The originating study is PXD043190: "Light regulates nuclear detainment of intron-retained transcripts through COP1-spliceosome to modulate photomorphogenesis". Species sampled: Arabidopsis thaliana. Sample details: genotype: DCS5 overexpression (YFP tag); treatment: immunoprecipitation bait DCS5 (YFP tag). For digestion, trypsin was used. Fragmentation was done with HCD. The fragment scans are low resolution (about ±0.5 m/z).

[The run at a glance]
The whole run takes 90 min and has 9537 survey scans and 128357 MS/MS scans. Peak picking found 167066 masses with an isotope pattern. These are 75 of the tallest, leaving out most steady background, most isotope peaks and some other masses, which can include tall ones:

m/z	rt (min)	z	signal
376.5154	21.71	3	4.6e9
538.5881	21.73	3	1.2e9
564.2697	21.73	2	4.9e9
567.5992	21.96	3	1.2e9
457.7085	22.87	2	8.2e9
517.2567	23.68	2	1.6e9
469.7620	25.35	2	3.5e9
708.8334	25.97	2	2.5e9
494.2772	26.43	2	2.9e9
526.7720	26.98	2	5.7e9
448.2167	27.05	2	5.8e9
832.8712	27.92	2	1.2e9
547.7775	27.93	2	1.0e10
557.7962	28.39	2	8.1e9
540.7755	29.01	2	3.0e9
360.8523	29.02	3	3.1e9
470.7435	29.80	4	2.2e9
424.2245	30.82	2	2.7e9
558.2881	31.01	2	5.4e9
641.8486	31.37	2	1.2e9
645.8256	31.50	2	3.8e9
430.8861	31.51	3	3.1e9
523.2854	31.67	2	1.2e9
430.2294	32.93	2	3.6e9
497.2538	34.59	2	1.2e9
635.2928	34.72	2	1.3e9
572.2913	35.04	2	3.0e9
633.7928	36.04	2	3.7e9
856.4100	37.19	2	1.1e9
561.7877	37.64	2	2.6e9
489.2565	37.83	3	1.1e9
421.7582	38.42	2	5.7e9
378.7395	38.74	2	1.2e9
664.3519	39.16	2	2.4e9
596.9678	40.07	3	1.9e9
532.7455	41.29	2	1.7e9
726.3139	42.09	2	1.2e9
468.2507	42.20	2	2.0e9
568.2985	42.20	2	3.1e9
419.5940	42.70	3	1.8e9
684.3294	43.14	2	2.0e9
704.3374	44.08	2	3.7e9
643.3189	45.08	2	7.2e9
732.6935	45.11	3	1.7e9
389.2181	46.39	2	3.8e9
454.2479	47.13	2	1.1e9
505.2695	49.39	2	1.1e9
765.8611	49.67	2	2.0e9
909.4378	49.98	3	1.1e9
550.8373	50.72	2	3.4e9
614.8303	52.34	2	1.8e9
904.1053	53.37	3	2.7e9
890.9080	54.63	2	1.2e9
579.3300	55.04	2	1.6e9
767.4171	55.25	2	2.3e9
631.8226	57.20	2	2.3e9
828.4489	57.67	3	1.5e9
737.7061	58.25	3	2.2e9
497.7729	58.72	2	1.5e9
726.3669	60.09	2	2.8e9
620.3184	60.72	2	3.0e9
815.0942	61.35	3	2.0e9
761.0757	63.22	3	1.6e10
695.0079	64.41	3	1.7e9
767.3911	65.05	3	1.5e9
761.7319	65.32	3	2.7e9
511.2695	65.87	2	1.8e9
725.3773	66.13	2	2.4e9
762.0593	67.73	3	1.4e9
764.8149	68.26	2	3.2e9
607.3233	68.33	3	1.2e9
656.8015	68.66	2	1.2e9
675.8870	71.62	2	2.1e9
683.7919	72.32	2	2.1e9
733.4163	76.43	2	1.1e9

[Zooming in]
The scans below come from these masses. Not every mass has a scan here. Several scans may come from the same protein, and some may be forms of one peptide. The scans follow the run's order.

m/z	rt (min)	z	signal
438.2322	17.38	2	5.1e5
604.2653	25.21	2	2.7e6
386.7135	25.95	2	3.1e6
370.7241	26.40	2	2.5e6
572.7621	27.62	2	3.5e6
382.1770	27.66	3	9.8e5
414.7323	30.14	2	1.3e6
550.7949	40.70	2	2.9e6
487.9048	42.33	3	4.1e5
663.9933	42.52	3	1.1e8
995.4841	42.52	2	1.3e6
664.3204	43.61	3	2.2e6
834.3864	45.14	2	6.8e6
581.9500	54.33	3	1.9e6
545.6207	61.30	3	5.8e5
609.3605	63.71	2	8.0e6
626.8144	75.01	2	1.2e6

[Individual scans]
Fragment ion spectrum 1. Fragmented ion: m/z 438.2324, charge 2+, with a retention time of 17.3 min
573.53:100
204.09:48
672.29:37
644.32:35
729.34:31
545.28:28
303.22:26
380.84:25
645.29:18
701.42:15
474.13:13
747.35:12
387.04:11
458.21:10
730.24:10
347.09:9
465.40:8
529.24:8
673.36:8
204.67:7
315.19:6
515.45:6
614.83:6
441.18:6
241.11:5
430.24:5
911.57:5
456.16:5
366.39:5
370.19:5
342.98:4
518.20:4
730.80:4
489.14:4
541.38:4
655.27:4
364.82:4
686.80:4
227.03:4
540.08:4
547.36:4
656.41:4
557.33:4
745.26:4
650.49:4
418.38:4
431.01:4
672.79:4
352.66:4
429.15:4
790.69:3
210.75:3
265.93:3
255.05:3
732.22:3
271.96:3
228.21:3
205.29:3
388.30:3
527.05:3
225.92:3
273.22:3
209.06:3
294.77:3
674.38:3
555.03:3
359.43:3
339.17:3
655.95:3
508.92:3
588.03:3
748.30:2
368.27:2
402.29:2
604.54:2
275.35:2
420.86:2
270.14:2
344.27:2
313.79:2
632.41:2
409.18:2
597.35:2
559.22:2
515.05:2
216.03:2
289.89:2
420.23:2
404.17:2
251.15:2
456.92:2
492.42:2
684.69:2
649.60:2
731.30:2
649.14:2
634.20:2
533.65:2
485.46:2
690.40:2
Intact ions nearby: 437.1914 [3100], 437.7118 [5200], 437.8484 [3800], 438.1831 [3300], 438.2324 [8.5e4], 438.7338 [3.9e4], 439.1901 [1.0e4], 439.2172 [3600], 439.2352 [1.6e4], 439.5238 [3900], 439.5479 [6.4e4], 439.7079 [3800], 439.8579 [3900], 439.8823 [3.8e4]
Call: DRDSVVGK, 99%
Protein: Magnesium-chelatase subunit ChlH, chloroplastic (CHLH, Q9FNB0)
Peaks accounted for: y2 at 204.09; y3 at 303.22; y4 at 402.29; y7++ at 380.84; b3 at 387.04; b4 at 474.13; b6 at 672.29; b7 at 729.34; b2-NH3 at 255.05; b3-NH3 at 370.19; b4-H2O at 456.16; b6-NH3 at 655.27; a5 at 545.28; a6 at 644.32; b7 iso1 at 730.24

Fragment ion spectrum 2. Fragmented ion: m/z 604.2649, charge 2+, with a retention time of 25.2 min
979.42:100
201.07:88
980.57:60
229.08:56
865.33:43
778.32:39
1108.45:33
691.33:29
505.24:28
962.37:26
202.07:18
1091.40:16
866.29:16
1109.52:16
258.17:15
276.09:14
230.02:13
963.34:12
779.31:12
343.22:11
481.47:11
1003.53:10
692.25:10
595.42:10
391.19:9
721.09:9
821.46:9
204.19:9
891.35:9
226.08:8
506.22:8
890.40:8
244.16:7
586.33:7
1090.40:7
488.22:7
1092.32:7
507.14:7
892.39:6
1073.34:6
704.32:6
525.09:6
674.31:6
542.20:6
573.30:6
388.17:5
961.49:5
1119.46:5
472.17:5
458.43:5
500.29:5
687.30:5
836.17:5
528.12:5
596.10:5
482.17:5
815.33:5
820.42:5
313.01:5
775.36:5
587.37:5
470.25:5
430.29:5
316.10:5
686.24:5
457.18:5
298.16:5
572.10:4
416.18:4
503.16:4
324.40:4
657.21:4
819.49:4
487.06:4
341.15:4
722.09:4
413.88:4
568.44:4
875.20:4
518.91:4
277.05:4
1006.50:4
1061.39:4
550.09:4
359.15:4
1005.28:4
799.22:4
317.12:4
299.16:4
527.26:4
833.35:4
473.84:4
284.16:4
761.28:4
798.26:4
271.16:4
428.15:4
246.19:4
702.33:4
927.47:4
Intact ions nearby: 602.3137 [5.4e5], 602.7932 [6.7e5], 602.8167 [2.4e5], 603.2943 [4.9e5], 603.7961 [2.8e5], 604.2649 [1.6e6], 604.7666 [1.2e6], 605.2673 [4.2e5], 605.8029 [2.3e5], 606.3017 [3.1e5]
Call: VENSSWNDEK, 99%
Protein: Magnesium-chelatase subunit ChlH, chloroplastic (CHLH, Q9FNB0)
Peaks accounted for: y2 at 276.09; y3 at 391.19; y4 at 505.24; y5 at 691.33; y6 at 778.32; y7 at 865.33; y8 at 979.42; y9 at 1108.45; b2 at 229.08; b3 at 343.22; b4 at 430.29; b9 at 1061.39; y2-H2O at 258.17; y4-NH3 at 488.22; y5-NH3 at 674.31; y6-NH3 at 761.28; y8-H2O at 961.49; y8-NH3 at 962.37; y9-H2O at 1090.40; y9-NH3 at 1091.40; b5-NH3 at 500.29; b6-NH3 at 686.24; a2 at 201.07; parent-H2O++ at 595.42; y4 iso1 at 506.22; y5 iso1 at 692.25; y6 iso1 at 779.31; y7 iso1 at 866.29; y8-NH3 iso1 at 963.34; y8 iso1 at 980.57; y9-NH3 iso1 at 1092.32; y9 iso1 at 1109.52

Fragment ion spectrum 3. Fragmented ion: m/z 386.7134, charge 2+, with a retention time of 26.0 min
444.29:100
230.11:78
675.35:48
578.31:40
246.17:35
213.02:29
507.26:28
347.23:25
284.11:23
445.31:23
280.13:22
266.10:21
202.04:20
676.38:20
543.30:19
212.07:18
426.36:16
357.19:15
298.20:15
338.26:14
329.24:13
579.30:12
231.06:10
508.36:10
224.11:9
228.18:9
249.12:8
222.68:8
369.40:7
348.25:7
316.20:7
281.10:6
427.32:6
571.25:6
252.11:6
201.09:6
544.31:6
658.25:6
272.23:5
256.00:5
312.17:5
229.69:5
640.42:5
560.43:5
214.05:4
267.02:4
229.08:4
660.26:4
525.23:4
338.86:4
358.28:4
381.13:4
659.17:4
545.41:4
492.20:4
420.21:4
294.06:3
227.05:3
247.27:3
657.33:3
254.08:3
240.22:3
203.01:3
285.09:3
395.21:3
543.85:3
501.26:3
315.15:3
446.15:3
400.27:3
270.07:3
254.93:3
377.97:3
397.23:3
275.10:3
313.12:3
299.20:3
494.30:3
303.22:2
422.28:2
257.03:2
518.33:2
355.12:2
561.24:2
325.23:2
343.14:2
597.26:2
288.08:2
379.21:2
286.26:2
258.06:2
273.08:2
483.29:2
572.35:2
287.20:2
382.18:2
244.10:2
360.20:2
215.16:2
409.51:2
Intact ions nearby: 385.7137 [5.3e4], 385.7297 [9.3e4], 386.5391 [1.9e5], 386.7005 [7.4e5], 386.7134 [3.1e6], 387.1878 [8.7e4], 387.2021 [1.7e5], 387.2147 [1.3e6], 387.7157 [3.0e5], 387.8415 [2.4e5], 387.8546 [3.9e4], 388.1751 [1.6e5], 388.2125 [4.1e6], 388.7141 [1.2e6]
Call: DNVPTVK, 98%
Protein: Magnesium-chelatase subunit ChlH, chloroplastic (CHLH, Q9FNB0)
Peaks accounted for: y2 at 246.17; y3 at 347.23; y4 at 444.29; y5 at 543.30; b2 at 230.11; y2-H2O at 228.18; b2-H2O at 212.07; b2-NH3 at 213.02; b3-NH3 at 312.17; a2 at 202.04; y4 iso1 at 445.31

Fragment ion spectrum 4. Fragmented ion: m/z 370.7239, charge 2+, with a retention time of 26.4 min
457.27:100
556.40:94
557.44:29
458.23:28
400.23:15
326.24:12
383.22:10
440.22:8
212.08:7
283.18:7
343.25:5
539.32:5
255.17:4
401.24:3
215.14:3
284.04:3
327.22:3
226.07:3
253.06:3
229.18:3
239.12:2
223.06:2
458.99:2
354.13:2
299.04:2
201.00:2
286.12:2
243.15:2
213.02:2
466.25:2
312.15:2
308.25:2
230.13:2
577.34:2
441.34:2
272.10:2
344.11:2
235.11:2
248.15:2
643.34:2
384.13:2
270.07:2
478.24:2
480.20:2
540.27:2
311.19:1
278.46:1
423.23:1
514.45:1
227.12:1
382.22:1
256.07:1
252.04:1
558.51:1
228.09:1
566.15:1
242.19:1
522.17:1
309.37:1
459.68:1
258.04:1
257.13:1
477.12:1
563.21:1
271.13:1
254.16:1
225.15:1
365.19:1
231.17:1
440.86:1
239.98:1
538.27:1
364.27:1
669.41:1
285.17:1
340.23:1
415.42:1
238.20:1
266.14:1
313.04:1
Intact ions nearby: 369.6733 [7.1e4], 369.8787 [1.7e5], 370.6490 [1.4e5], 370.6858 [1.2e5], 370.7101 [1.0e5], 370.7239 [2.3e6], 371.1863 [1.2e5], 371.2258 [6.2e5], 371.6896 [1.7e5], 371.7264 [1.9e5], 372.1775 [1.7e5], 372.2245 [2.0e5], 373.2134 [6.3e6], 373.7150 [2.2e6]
Call: ALVGGPAR, 99%
Protein: Magnesium-chelatase subunit ChlH, chloroplastic (CHLH, Q9FNB0)
Peaks accounted for: y3 at 343.25; y4 at 400.23; y5 at 457.27; y6 at 556.40; y3-NH3 at 326.24; y4-NH3 at 383.22; y5-NH3 at 440.22; y6-NH3 at 539.32; y4-NH3 iso1 at 384.13; y4 iso1 at 401.24; y5 iso1 at 458.23; y6-NH3 iso1 at 540.27; y6 iso1 at 557.44

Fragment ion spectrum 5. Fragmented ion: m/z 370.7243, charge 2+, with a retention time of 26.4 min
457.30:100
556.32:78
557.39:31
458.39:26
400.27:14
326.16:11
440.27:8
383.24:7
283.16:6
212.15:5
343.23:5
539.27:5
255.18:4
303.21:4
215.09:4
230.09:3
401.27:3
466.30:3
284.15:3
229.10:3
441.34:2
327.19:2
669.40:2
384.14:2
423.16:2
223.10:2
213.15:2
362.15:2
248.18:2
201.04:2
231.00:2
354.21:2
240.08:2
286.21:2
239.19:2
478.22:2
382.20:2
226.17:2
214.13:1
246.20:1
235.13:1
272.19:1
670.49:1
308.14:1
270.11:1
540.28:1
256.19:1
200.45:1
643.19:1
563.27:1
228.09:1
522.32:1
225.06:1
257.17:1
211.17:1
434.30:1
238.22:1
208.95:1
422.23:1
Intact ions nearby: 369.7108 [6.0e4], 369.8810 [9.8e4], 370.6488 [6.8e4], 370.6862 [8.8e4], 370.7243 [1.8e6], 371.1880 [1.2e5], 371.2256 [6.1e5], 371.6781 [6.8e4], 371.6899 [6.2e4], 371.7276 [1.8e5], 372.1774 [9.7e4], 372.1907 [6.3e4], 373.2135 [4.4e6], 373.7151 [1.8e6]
Same precursor as scan 4 and at about the same time. The peaks in common include scan 4's y3, y4, y5 and y6.
Call: ALVGGPAR, 99%
Protein: Magnesium-chelatase subunit ChlH, chloroplastic (CHLH, Q9FNB0)
Peaks accounted for: y3 at 343.23; y4 at 400.27; y5 at 457.30; y6 at 556.32; y7 at 669.40; y3-NH3 at 326.16; y4-NH3 at 383.24; y5-NH3 at 440.27; y6-NH3 at 539.27; y4-NH3 iso1 at 384.14; y4 iso1 at 401.27; y5-NH3 iso1 at 441.34; y5 iso1 at 458.39; y6-NH3 iso1 at 540.28; y6 iso1 at 557.39; y7 iso1 at 670.49

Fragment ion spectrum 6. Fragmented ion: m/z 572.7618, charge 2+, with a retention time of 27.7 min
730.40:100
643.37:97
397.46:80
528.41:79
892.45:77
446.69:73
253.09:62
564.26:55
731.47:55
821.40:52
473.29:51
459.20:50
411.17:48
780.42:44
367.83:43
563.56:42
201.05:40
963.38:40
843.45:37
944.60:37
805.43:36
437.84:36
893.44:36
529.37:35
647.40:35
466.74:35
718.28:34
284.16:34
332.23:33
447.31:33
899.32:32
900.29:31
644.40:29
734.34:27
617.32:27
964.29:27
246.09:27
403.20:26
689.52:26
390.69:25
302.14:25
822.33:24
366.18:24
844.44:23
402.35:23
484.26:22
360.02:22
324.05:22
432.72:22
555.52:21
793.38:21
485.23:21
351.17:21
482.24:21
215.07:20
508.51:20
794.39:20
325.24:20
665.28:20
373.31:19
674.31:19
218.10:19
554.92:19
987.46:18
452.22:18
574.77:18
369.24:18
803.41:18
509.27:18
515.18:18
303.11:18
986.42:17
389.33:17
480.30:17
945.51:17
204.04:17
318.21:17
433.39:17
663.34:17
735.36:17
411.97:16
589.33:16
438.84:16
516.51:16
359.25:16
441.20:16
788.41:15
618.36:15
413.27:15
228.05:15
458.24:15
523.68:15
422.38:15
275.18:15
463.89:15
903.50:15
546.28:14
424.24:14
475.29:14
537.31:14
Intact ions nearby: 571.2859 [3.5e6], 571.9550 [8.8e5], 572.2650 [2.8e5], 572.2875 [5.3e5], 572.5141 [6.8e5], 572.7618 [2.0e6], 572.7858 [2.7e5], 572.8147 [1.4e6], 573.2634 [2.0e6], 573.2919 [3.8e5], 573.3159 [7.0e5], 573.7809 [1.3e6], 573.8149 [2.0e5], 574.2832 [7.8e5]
Call: SASPHHGFAAY, 99%
Protein: Magnesium-chelatase subunit ChlH, chloroplastic (CHLH, Q9FNB0)
Peaks accounted for: y2 at 253.09; y5 at 528.41; y6 at 665.28; y8 at 899.32; y9 at 986.42; b3 at 246.09; b5 at 480.30; b6 at 617.32; b7 at 674.31; b8 at 821.40; b9 at 892.45; b10 at 963.38; b3-H2O at 228.05; b8-H2O at 803.41; a3 at 218.10; parent-H2O++ at 563.56; y5 iso1 at 529.37; b8 iso1 at 822.33; b9 iso1 at 893.44; b10 iso1 at 964.29

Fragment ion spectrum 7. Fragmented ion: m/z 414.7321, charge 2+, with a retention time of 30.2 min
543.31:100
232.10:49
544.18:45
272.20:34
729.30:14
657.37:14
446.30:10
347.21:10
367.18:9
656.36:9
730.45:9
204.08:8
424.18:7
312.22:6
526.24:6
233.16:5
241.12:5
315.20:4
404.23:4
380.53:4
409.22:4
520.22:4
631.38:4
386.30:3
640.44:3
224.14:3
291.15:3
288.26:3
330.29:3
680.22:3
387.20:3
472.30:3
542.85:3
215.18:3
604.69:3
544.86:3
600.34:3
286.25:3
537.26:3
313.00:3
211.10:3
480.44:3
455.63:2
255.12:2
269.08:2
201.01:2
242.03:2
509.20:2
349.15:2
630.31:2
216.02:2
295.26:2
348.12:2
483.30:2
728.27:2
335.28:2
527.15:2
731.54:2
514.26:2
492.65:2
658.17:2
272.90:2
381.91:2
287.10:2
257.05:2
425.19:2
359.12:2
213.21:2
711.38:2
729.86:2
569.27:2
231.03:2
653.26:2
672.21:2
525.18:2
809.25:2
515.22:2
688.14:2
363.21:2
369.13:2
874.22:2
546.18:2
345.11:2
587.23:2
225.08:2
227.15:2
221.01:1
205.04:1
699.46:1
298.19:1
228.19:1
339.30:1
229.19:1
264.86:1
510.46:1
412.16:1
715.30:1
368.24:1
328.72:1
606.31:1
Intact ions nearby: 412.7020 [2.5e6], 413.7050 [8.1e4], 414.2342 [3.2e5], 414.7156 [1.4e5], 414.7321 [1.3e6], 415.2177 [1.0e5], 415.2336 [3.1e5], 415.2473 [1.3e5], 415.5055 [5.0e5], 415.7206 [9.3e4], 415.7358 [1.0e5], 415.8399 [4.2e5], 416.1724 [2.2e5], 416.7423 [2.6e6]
Call: TAIPVDGR, 99%
Protein: Calmodulin-binding heat-shock protein (Q9FHQ0)
Peaks accounted for: y2 at 232.10; y3 at 347.21; y4 at 446.30; y5 at 543.31; y5++ at 272.20; y6 at 656.36; b3 at 286.25; y5-NH3 at 526.24; y5-NH3 iso1 at 527.15; y5 iso1 at 544.18

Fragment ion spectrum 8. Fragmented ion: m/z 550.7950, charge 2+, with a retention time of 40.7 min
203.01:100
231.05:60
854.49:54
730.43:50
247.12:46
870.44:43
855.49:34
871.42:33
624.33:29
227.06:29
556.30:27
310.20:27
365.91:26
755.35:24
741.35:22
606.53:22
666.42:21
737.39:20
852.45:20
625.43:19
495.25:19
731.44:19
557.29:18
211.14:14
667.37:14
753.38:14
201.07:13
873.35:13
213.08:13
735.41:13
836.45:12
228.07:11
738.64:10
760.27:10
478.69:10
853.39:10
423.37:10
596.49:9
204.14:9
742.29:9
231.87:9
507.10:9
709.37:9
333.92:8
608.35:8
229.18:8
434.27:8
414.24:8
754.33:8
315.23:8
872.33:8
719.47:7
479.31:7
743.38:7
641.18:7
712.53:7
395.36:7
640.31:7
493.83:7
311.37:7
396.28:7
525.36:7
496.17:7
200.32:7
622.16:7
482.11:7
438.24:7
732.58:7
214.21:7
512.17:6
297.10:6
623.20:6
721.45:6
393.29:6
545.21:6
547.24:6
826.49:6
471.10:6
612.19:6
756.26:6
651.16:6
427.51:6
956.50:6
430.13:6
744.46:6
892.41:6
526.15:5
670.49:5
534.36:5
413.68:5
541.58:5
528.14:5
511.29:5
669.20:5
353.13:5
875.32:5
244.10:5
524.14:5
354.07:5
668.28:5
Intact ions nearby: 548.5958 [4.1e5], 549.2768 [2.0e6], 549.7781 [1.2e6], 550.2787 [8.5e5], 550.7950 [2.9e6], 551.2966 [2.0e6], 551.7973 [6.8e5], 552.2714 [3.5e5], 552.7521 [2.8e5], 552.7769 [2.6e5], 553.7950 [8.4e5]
Call: TEEGKPLVLD, 98%
Protein: Aspartate aminotransferase, cytoplasmic isozyme 1 (ASP2, P46645) (or a close relative)
Peaks accounted for: y2 at 247.12; y5 at 556.30; y7 at 741.35; y8 at 870.44; b2 at 231.05; b5 at 545.21; b7 at 755.35; b8 at 854.49; y6-H2O at 666.42; y8-H2O at 852.45; b2-H2O at 213.08; b5-NH3 at 528.14; b6-H2O at 624.33; b7-H2O at 737.39; b8-H2O at 836.45; a2 at 203.01; y7 iso1 at 742.29; b7 iso1 at 756.26; b8 iso1 at 855.49

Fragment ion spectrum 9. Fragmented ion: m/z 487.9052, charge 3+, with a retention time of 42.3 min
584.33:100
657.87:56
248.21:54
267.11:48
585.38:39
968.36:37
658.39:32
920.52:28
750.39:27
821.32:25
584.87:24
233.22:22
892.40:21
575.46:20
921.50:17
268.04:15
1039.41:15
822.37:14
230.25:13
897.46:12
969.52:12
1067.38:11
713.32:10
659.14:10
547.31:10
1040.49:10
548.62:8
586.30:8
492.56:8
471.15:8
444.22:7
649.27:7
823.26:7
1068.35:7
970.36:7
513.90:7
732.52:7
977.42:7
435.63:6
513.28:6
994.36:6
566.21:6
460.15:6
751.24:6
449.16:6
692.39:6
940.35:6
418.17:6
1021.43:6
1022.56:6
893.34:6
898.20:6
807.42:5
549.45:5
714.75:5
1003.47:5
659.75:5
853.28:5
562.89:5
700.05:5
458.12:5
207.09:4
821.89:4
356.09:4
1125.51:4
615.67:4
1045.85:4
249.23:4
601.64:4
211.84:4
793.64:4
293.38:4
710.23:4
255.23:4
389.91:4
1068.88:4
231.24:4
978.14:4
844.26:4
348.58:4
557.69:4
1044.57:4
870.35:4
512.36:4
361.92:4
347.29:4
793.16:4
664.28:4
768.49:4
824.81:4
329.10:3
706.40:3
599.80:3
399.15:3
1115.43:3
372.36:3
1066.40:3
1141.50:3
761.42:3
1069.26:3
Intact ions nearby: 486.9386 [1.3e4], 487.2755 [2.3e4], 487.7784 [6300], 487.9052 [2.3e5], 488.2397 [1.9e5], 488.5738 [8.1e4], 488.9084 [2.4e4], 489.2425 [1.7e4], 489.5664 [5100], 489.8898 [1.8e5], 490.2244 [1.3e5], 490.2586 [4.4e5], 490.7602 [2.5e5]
Call: FFADRDYEAVTK, 99%
Protein: ACT domain-containing protein ACR3 (ACR3, O49285)
Peaks accounted for: y2 at 248.21; y4 at 418.17; y5 at 547.31; y9++ at 548.62; y10++ at 584.33; y11++ at 657.87; b8 at 1044.57; b9 at 1115.43; y2-H2O at 230.25; y10-H2O++ at 575.46; b7-H2O at 897.46; a2 at 267.11

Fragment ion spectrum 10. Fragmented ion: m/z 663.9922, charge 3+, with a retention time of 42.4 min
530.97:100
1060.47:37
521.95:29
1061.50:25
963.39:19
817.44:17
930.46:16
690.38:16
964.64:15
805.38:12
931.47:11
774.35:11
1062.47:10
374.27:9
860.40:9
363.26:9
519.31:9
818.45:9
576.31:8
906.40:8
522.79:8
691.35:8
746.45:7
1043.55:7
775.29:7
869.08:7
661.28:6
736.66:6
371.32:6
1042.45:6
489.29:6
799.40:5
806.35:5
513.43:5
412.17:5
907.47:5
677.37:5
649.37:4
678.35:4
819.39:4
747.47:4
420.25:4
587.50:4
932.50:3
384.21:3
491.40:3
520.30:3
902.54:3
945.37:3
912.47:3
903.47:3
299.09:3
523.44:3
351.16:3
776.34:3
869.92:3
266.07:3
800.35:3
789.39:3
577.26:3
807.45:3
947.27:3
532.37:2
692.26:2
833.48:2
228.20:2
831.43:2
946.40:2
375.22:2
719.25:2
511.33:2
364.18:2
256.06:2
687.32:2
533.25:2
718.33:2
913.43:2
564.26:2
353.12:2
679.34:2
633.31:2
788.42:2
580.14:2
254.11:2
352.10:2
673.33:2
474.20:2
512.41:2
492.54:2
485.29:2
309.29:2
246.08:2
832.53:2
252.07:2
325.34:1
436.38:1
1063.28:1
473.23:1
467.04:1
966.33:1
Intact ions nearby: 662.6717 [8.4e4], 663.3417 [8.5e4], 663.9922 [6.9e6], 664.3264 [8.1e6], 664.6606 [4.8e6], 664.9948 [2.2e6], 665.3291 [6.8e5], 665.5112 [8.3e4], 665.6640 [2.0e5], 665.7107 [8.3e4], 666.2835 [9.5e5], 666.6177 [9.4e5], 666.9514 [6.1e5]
Call: VGPPPAPSGGLPGTDNSDQAR, 99%
Protein: 16 kDa subunit of oxygen evolving system of photosystem II (At4g21280, A0A178UY46)
Peaks accounted for: y3 at 374.27; y4 at 489.29; y5 at 576.31; y6 at 690.38; y7 at 805.38; y8 at 906.40; y9 at 963.39; y10 at 1060.47; y10++ at 530.97; y18++ at 869.08; b4 at 351.16; b6 at 519.31; b10 at 817.44; b11 at 930.46; y2-H2O at 228.20; y10-H2O++ at 521.95; b11-H2O at 912.47; y18-NH3++ or y18-H2O++ at 860.40; y3 iso1 at 375.22; b6 iso1 at 520.30; y5 iso1 at 577.26; y6 iso1 at 691.35; y7 iso1 at 806.35; b10 iso1 at 818.45; y8 iso1 at 907.47; b11-H2O iso1 at 913.43; b11 iso1 at 931.47; y10 iso1 at 1061.50

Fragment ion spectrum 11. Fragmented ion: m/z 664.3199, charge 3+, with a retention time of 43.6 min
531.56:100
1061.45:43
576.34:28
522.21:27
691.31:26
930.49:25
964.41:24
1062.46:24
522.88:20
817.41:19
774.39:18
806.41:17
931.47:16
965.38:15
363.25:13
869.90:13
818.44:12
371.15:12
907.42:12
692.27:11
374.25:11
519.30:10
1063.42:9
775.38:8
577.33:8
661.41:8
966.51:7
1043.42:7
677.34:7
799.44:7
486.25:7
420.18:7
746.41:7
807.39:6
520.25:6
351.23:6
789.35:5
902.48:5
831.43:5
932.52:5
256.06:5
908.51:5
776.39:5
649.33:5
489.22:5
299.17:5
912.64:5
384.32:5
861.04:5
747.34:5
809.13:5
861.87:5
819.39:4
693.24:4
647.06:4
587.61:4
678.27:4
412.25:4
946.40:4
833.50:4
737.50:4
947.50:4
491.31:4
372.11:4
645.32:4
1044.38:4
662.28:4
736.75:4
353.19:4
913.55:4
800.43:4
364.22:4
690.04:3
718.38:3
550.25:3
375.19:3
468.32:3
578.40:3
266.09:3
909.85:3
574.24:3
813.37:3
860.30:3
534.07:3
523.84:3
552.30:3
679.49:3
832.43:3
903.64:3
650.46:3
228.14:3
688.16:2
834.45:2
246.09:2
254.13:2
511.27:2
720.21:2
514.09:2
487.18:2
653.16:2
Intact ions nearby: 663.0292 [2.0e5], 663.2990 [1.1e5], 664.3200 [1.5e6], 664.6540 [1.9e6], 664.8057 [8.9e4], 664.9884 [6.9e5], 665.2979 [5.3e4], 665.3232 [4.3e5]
Compared with scan 10, the neutral mass is about 0.98 Da heavier. The peaks in common include scan 10's b4, b6, b10, b11, y3, y4 and y5.
Call: VGPPPAPSGGLPGTDN(deam)SDQAR, 98%
Protein: 16 kDa subunit of oxygen evolving system of photosystem II (At4g21280, A0A178UY46)
Peaks accounted for: y2 at 246.09; y3 at 374.25; y4 at 489.22; y5 at 576.34; y6 at 691.31; y7 at 806.41; y8 at 907.42; y9 at 964.41; y10 at 1061.45; y10++ at 531.56; y18++ at 869.90; b3 at 254.13; b4 at 351.23; b6 at 519.30; b10 at 817.41; b11 at 930.49; y10-H2O++ at 522.21; y3 iso1 at 375.19; y5 iso1 at 577.33; y6 iso1 at 692.27; y7 iso1 at 807.39; b10 iso1 at 818.44; y8 iso1 at 908.51; b11 iso1 at 931.47; y9 iso1 at 965.38; y10 iso1 at 1062.46

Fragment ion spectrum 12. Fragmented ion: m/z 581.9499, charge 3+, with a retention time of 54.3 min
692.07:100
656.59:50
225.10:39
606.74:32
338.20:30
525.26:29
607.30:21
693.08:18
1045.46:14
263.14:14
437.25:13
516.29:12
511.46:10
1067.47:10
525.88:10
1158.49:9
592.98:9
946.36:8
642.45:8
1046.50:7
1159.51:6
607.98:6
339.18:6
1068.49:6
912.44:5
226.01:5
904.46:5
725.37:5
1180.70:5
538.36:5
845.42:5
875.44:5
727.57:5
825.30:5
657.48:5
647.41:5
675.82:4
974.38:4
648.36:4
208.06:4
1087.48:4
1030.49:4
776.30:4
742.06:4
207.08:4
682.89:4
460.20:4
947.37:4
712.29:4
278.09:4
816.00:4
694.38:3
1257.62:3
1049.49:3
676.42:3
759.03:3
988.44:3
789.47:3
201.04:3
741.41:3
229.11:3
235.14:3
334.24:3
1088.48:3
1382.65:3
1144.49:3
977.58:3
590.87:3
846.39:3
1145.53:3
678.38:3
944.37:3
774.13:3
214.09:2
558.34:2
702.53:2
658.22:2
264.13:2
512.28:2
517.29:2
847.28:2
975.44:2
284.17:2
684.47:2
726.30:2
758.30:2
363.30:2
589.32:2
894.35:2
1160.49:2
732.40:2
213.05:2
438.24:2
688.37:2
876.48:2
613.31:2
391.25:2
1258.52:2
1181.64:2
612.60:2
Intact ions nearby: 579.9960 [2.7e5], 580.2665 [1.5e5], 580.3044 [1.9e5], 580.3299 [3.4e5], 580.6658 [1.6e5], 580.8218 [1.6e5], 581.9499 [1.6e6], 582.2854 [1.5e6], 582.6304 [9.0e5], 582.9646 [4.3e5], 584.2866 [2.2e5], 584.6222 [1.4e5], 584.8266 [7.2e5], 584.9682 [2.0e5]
Call: SHIVTGDDSHYVAVIM, 99%
Protein: Magnesium-chelatase subunit ChlH, chloroplastic (CHLH, Q9FNB0)
Peaks accounted for: y2 at 263.14; y8++ at 460.20; b2 at 225.10; b3 at 338.20; b4 at 437.25; b5 at 538.36; b8 at 825.30; b9 at 912.44; b10 at 1049.49; b10++ at 525.26; b11++ at 606.74; b12++ at 656.59; b13 at 1382.65; b13++ at 692.07; b14++ at 741.41; b2-H2O at 207.08; b9-H2O at 894.35; b10-H2O++ at 516.29; b4 iso1 at 438.24

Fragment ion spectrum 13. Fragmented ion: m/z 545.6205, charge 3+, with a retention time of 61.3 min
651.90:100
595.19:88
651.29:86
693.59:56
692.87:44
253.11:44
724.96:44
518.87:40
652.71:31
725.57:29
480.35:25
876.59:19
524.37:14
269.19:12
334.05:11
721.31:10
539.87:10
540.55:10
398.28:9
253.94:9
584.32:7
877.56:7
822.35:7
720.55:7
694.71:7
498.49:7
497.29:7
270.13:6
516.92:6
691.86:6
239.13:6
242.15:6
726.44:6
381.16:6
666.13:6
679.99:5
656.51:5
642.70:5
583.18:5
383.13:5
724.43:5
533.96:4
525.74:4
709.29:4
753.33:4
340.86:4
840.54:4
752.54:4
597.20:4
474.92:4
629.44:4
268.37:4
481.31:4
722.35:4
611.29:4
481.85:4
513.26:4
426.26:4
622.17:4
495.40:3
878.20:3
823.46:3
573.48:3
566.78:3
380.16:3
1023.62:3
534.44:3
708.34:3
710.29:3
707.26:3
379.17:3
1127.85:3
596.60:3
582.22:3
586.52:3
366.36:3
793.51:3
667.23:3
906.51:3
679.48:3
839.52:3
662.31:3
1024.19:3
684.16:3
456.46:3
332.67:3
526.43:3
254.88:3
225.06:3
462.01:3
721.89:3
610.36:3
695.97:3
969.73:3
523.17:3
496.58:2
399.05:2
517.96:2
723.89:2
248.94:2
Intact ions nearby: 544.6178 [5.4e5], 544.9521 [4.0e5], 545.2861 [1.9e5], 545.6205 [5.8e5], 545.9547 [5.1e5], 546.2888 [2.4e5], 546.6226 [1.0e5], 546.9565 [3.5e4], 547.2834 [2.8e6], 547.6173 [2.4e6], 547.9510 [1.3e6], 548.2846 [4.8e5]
Call: WM(ox)IGVRPIADTFGR, 99%
Protein: Magnesium-chelatase subunit ChlH, chloroplastic (CHLH, Q9FNB0)
Peaks accounted for: y3 at 379.17; y4 at 480.35; y8 at 876.59; y12++ at 651.29; y13++ at 724.96; b2 at 334.05; b12-H2O++ at 693.59; y5 or y11++ at 595.19; parent-H2O+++ at 539.87; y4 iso1 at 481.31; y8 iso1 at 877.56

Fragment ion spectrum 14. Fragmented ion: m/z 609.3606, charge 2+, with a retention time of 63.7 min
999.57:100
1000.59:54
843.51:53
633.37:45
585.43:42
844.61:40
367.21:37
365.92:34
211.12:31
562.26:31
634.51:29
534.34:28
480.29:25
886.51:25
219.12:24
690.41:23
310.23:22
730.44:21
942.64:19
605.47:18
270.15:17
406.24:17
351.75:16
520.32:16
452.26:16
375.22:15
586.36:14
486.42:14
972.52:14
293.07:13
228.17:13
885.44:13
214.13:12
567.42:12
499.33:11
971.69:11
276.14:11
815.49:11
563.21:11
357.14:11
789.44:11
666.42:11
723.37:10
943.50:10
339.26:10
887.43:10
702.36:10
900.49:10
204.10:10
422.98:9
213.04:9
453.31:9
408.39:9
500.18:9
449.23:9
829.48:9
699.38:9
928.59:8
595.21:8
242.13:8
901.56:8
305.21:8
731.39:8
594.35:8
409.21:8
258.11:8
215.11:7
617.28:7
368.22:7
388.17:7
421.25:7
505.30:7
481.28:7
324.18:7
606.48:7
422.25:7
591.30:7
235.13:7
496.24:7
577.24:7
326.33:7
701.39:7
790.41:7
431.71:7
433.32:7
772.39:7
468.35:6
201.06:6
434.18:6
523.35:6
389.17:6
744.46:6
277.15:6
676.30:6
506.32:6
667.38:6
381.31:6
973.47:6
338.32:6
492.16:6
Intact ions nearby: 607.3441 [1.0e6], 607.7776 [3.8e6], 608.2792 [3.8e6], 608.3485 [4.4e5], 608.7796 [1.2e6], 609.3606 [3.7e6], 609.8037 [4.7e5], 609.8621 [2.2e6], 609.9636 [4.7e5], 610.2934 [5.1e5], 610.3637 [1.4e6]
Call: VKEYIPIVGIS, 99%
Protein: Aspartate aminotransferase, cytoplasmic isozyme 1 (ASP2, P46645)
Peaks accounted for: y2 at 219.12; y3 at 276.14; y4 at 375.22; y6 at 585.43; b2 at 228.17; b3 at 357.14; b4 at 520.32; b5 at 633.37; b6 at 730.44; b6++ at 365.92; b7 at 843.51; b8 at 942.64; b9 at 999.57; y2-H2O at 201.06; y3-H2O at 258.11; y6-H2O at 567.42; y9-H2O at 972.52; b2-NH3 at 211.12; b3-H2O at 339.26; y6 iso1 at 586.36; b6 iso1 at 731.39; b8 iso1 at 943.50; y9-H2O iso1 at 973.47; b9 iso1 at 1000.59

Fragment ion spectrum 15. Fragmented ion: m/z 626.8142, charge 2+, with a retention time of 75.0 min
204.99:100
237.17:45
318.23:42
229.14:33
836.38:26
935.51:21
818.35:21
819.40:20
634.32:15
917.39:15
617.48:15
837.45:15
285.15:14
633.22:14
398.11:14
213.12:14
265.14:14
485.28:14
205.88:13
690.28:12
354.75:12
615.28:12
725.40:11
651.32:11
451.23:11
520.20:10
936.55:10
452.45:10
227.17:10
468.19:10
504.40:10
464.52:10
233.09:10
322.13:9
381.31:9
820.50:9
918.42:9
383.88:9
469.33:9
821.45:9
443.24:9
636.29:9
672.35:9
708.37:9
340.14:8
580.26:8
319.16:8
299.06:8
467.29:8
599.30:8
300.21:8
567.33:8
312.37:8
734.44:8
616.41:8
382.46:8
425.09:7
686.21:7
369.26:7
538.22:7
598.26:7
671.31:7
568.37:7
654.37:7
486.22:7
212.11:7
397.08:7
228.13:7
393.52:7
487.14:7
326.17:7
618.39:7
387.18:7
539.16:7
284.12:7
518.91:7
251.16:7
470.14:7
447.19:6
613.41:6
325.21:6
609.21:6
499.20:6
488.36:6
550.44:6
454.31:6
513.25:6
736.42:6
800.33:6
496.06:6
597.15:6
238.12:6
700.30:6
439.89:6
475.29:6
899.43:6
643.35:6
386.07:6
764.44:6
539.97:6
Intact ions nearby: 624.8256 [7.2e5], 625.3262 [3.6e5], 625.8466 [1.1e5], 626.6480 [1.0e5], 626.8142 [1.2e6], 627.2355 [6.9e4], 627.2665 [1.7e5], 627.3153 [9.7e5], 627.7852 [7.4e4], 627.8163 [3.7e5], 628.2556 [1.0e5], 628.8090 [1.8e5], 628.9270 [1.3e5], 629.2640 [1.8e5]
Call: TYGESLGQVLW, 99%
Protein: Magnesium-chelatase subunit ChlH, chloroplastic (CHLH, Q9FNB0)
Peaks accounted for: y1 at 204.99; y2 at 318.23; b2 at 265.14; b3 at 322.13; b4 at 451.23; b5 at 538.22; b6 at 651.32; b7 at 708.37; b8 at 836.38; b9 at 935.51; b5-H2O at 520.20; b6-H2O at 633.22; b7-H2O at 690.28; b8-H2O at 818.35; b9-H2O at 917.39; a2 at 237.17; b8 iso1 at 837.45; b9 iso1 at 936.55

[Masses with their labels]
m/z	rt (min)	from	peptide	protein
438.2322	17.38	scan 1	DRDSVVGK	CHLH
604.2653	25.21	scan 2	VENSSWNDEK	CHLH
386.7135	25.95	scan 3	DNVPTVK	CHLH
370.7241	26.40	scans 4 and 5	ALVGGPAR	CHLH
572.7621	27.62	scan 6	SASPHHGFAAY	CHLH
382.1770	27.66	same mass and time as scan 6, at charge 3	SASPHHGFAAY	CHLH
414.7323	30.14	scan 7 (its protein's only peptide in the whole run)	TAIPVDGR	Calmodulin-binding heat-shock protein (Q9FHQ0) (rests on one peptide)
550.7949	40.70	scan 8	TEEGKPLVLD	ASP2 (or a close relative)
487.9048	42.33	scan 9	FFADRDYEAVTK	ACR3
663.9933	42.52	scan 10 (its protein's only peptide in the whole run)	VGPPPAPSGGLPGTDNSDQAR	16 kDa subunit of oxygen evolving system of photosystem II (A0A178UY46) (rests on one peptide)
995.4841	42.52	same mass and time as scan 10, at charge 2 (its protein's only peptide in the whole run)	VGPPPAPSGGLPGTDNSDQAR	16 kDa subunit of oxygen evolving system of photosystem II (A0A178UY46) (rests on one peptide)
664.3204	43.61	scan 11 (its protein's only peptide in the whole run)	VGPPPAPSGGLPGTDN(deam)SDQAR	16 kDa subunit of oxygen evolving system of photosystem II (A0A178UY46) (rests on one peptide)
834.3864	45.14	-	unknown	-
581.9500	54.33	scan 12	SHIVTGDDSHYVAVIM	CHLH
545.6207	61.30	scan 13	WM(ox)IGVRPIADTFGR	CHLH
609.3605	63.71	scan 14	VKEYIPIVGIS	ASP2
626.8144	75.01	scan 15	TYGESLGQVLW	CHLH

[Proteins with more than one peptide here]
- Scans 1, 2, 3, 4, 5, 6, 12, 13 and 15: 8 peptides of Magnesium-chelatase subunit ChlH, chloroplastic (CHLH, Q9FNB0). These scans cover residues 73-79, 331-346, 393-400, 639-649, 788-795, 1040-1063 and 1158-1167 of its 1381 residues.
- Scans 8 and 14: 2 peptides of Aspartate aminotransferase, cytoplasmic isozyme 1 (ASP2, P46645). These scans cover residues 41-50 and 66-76 of its 405 residues. 1 of the peptides could also come from a close relative.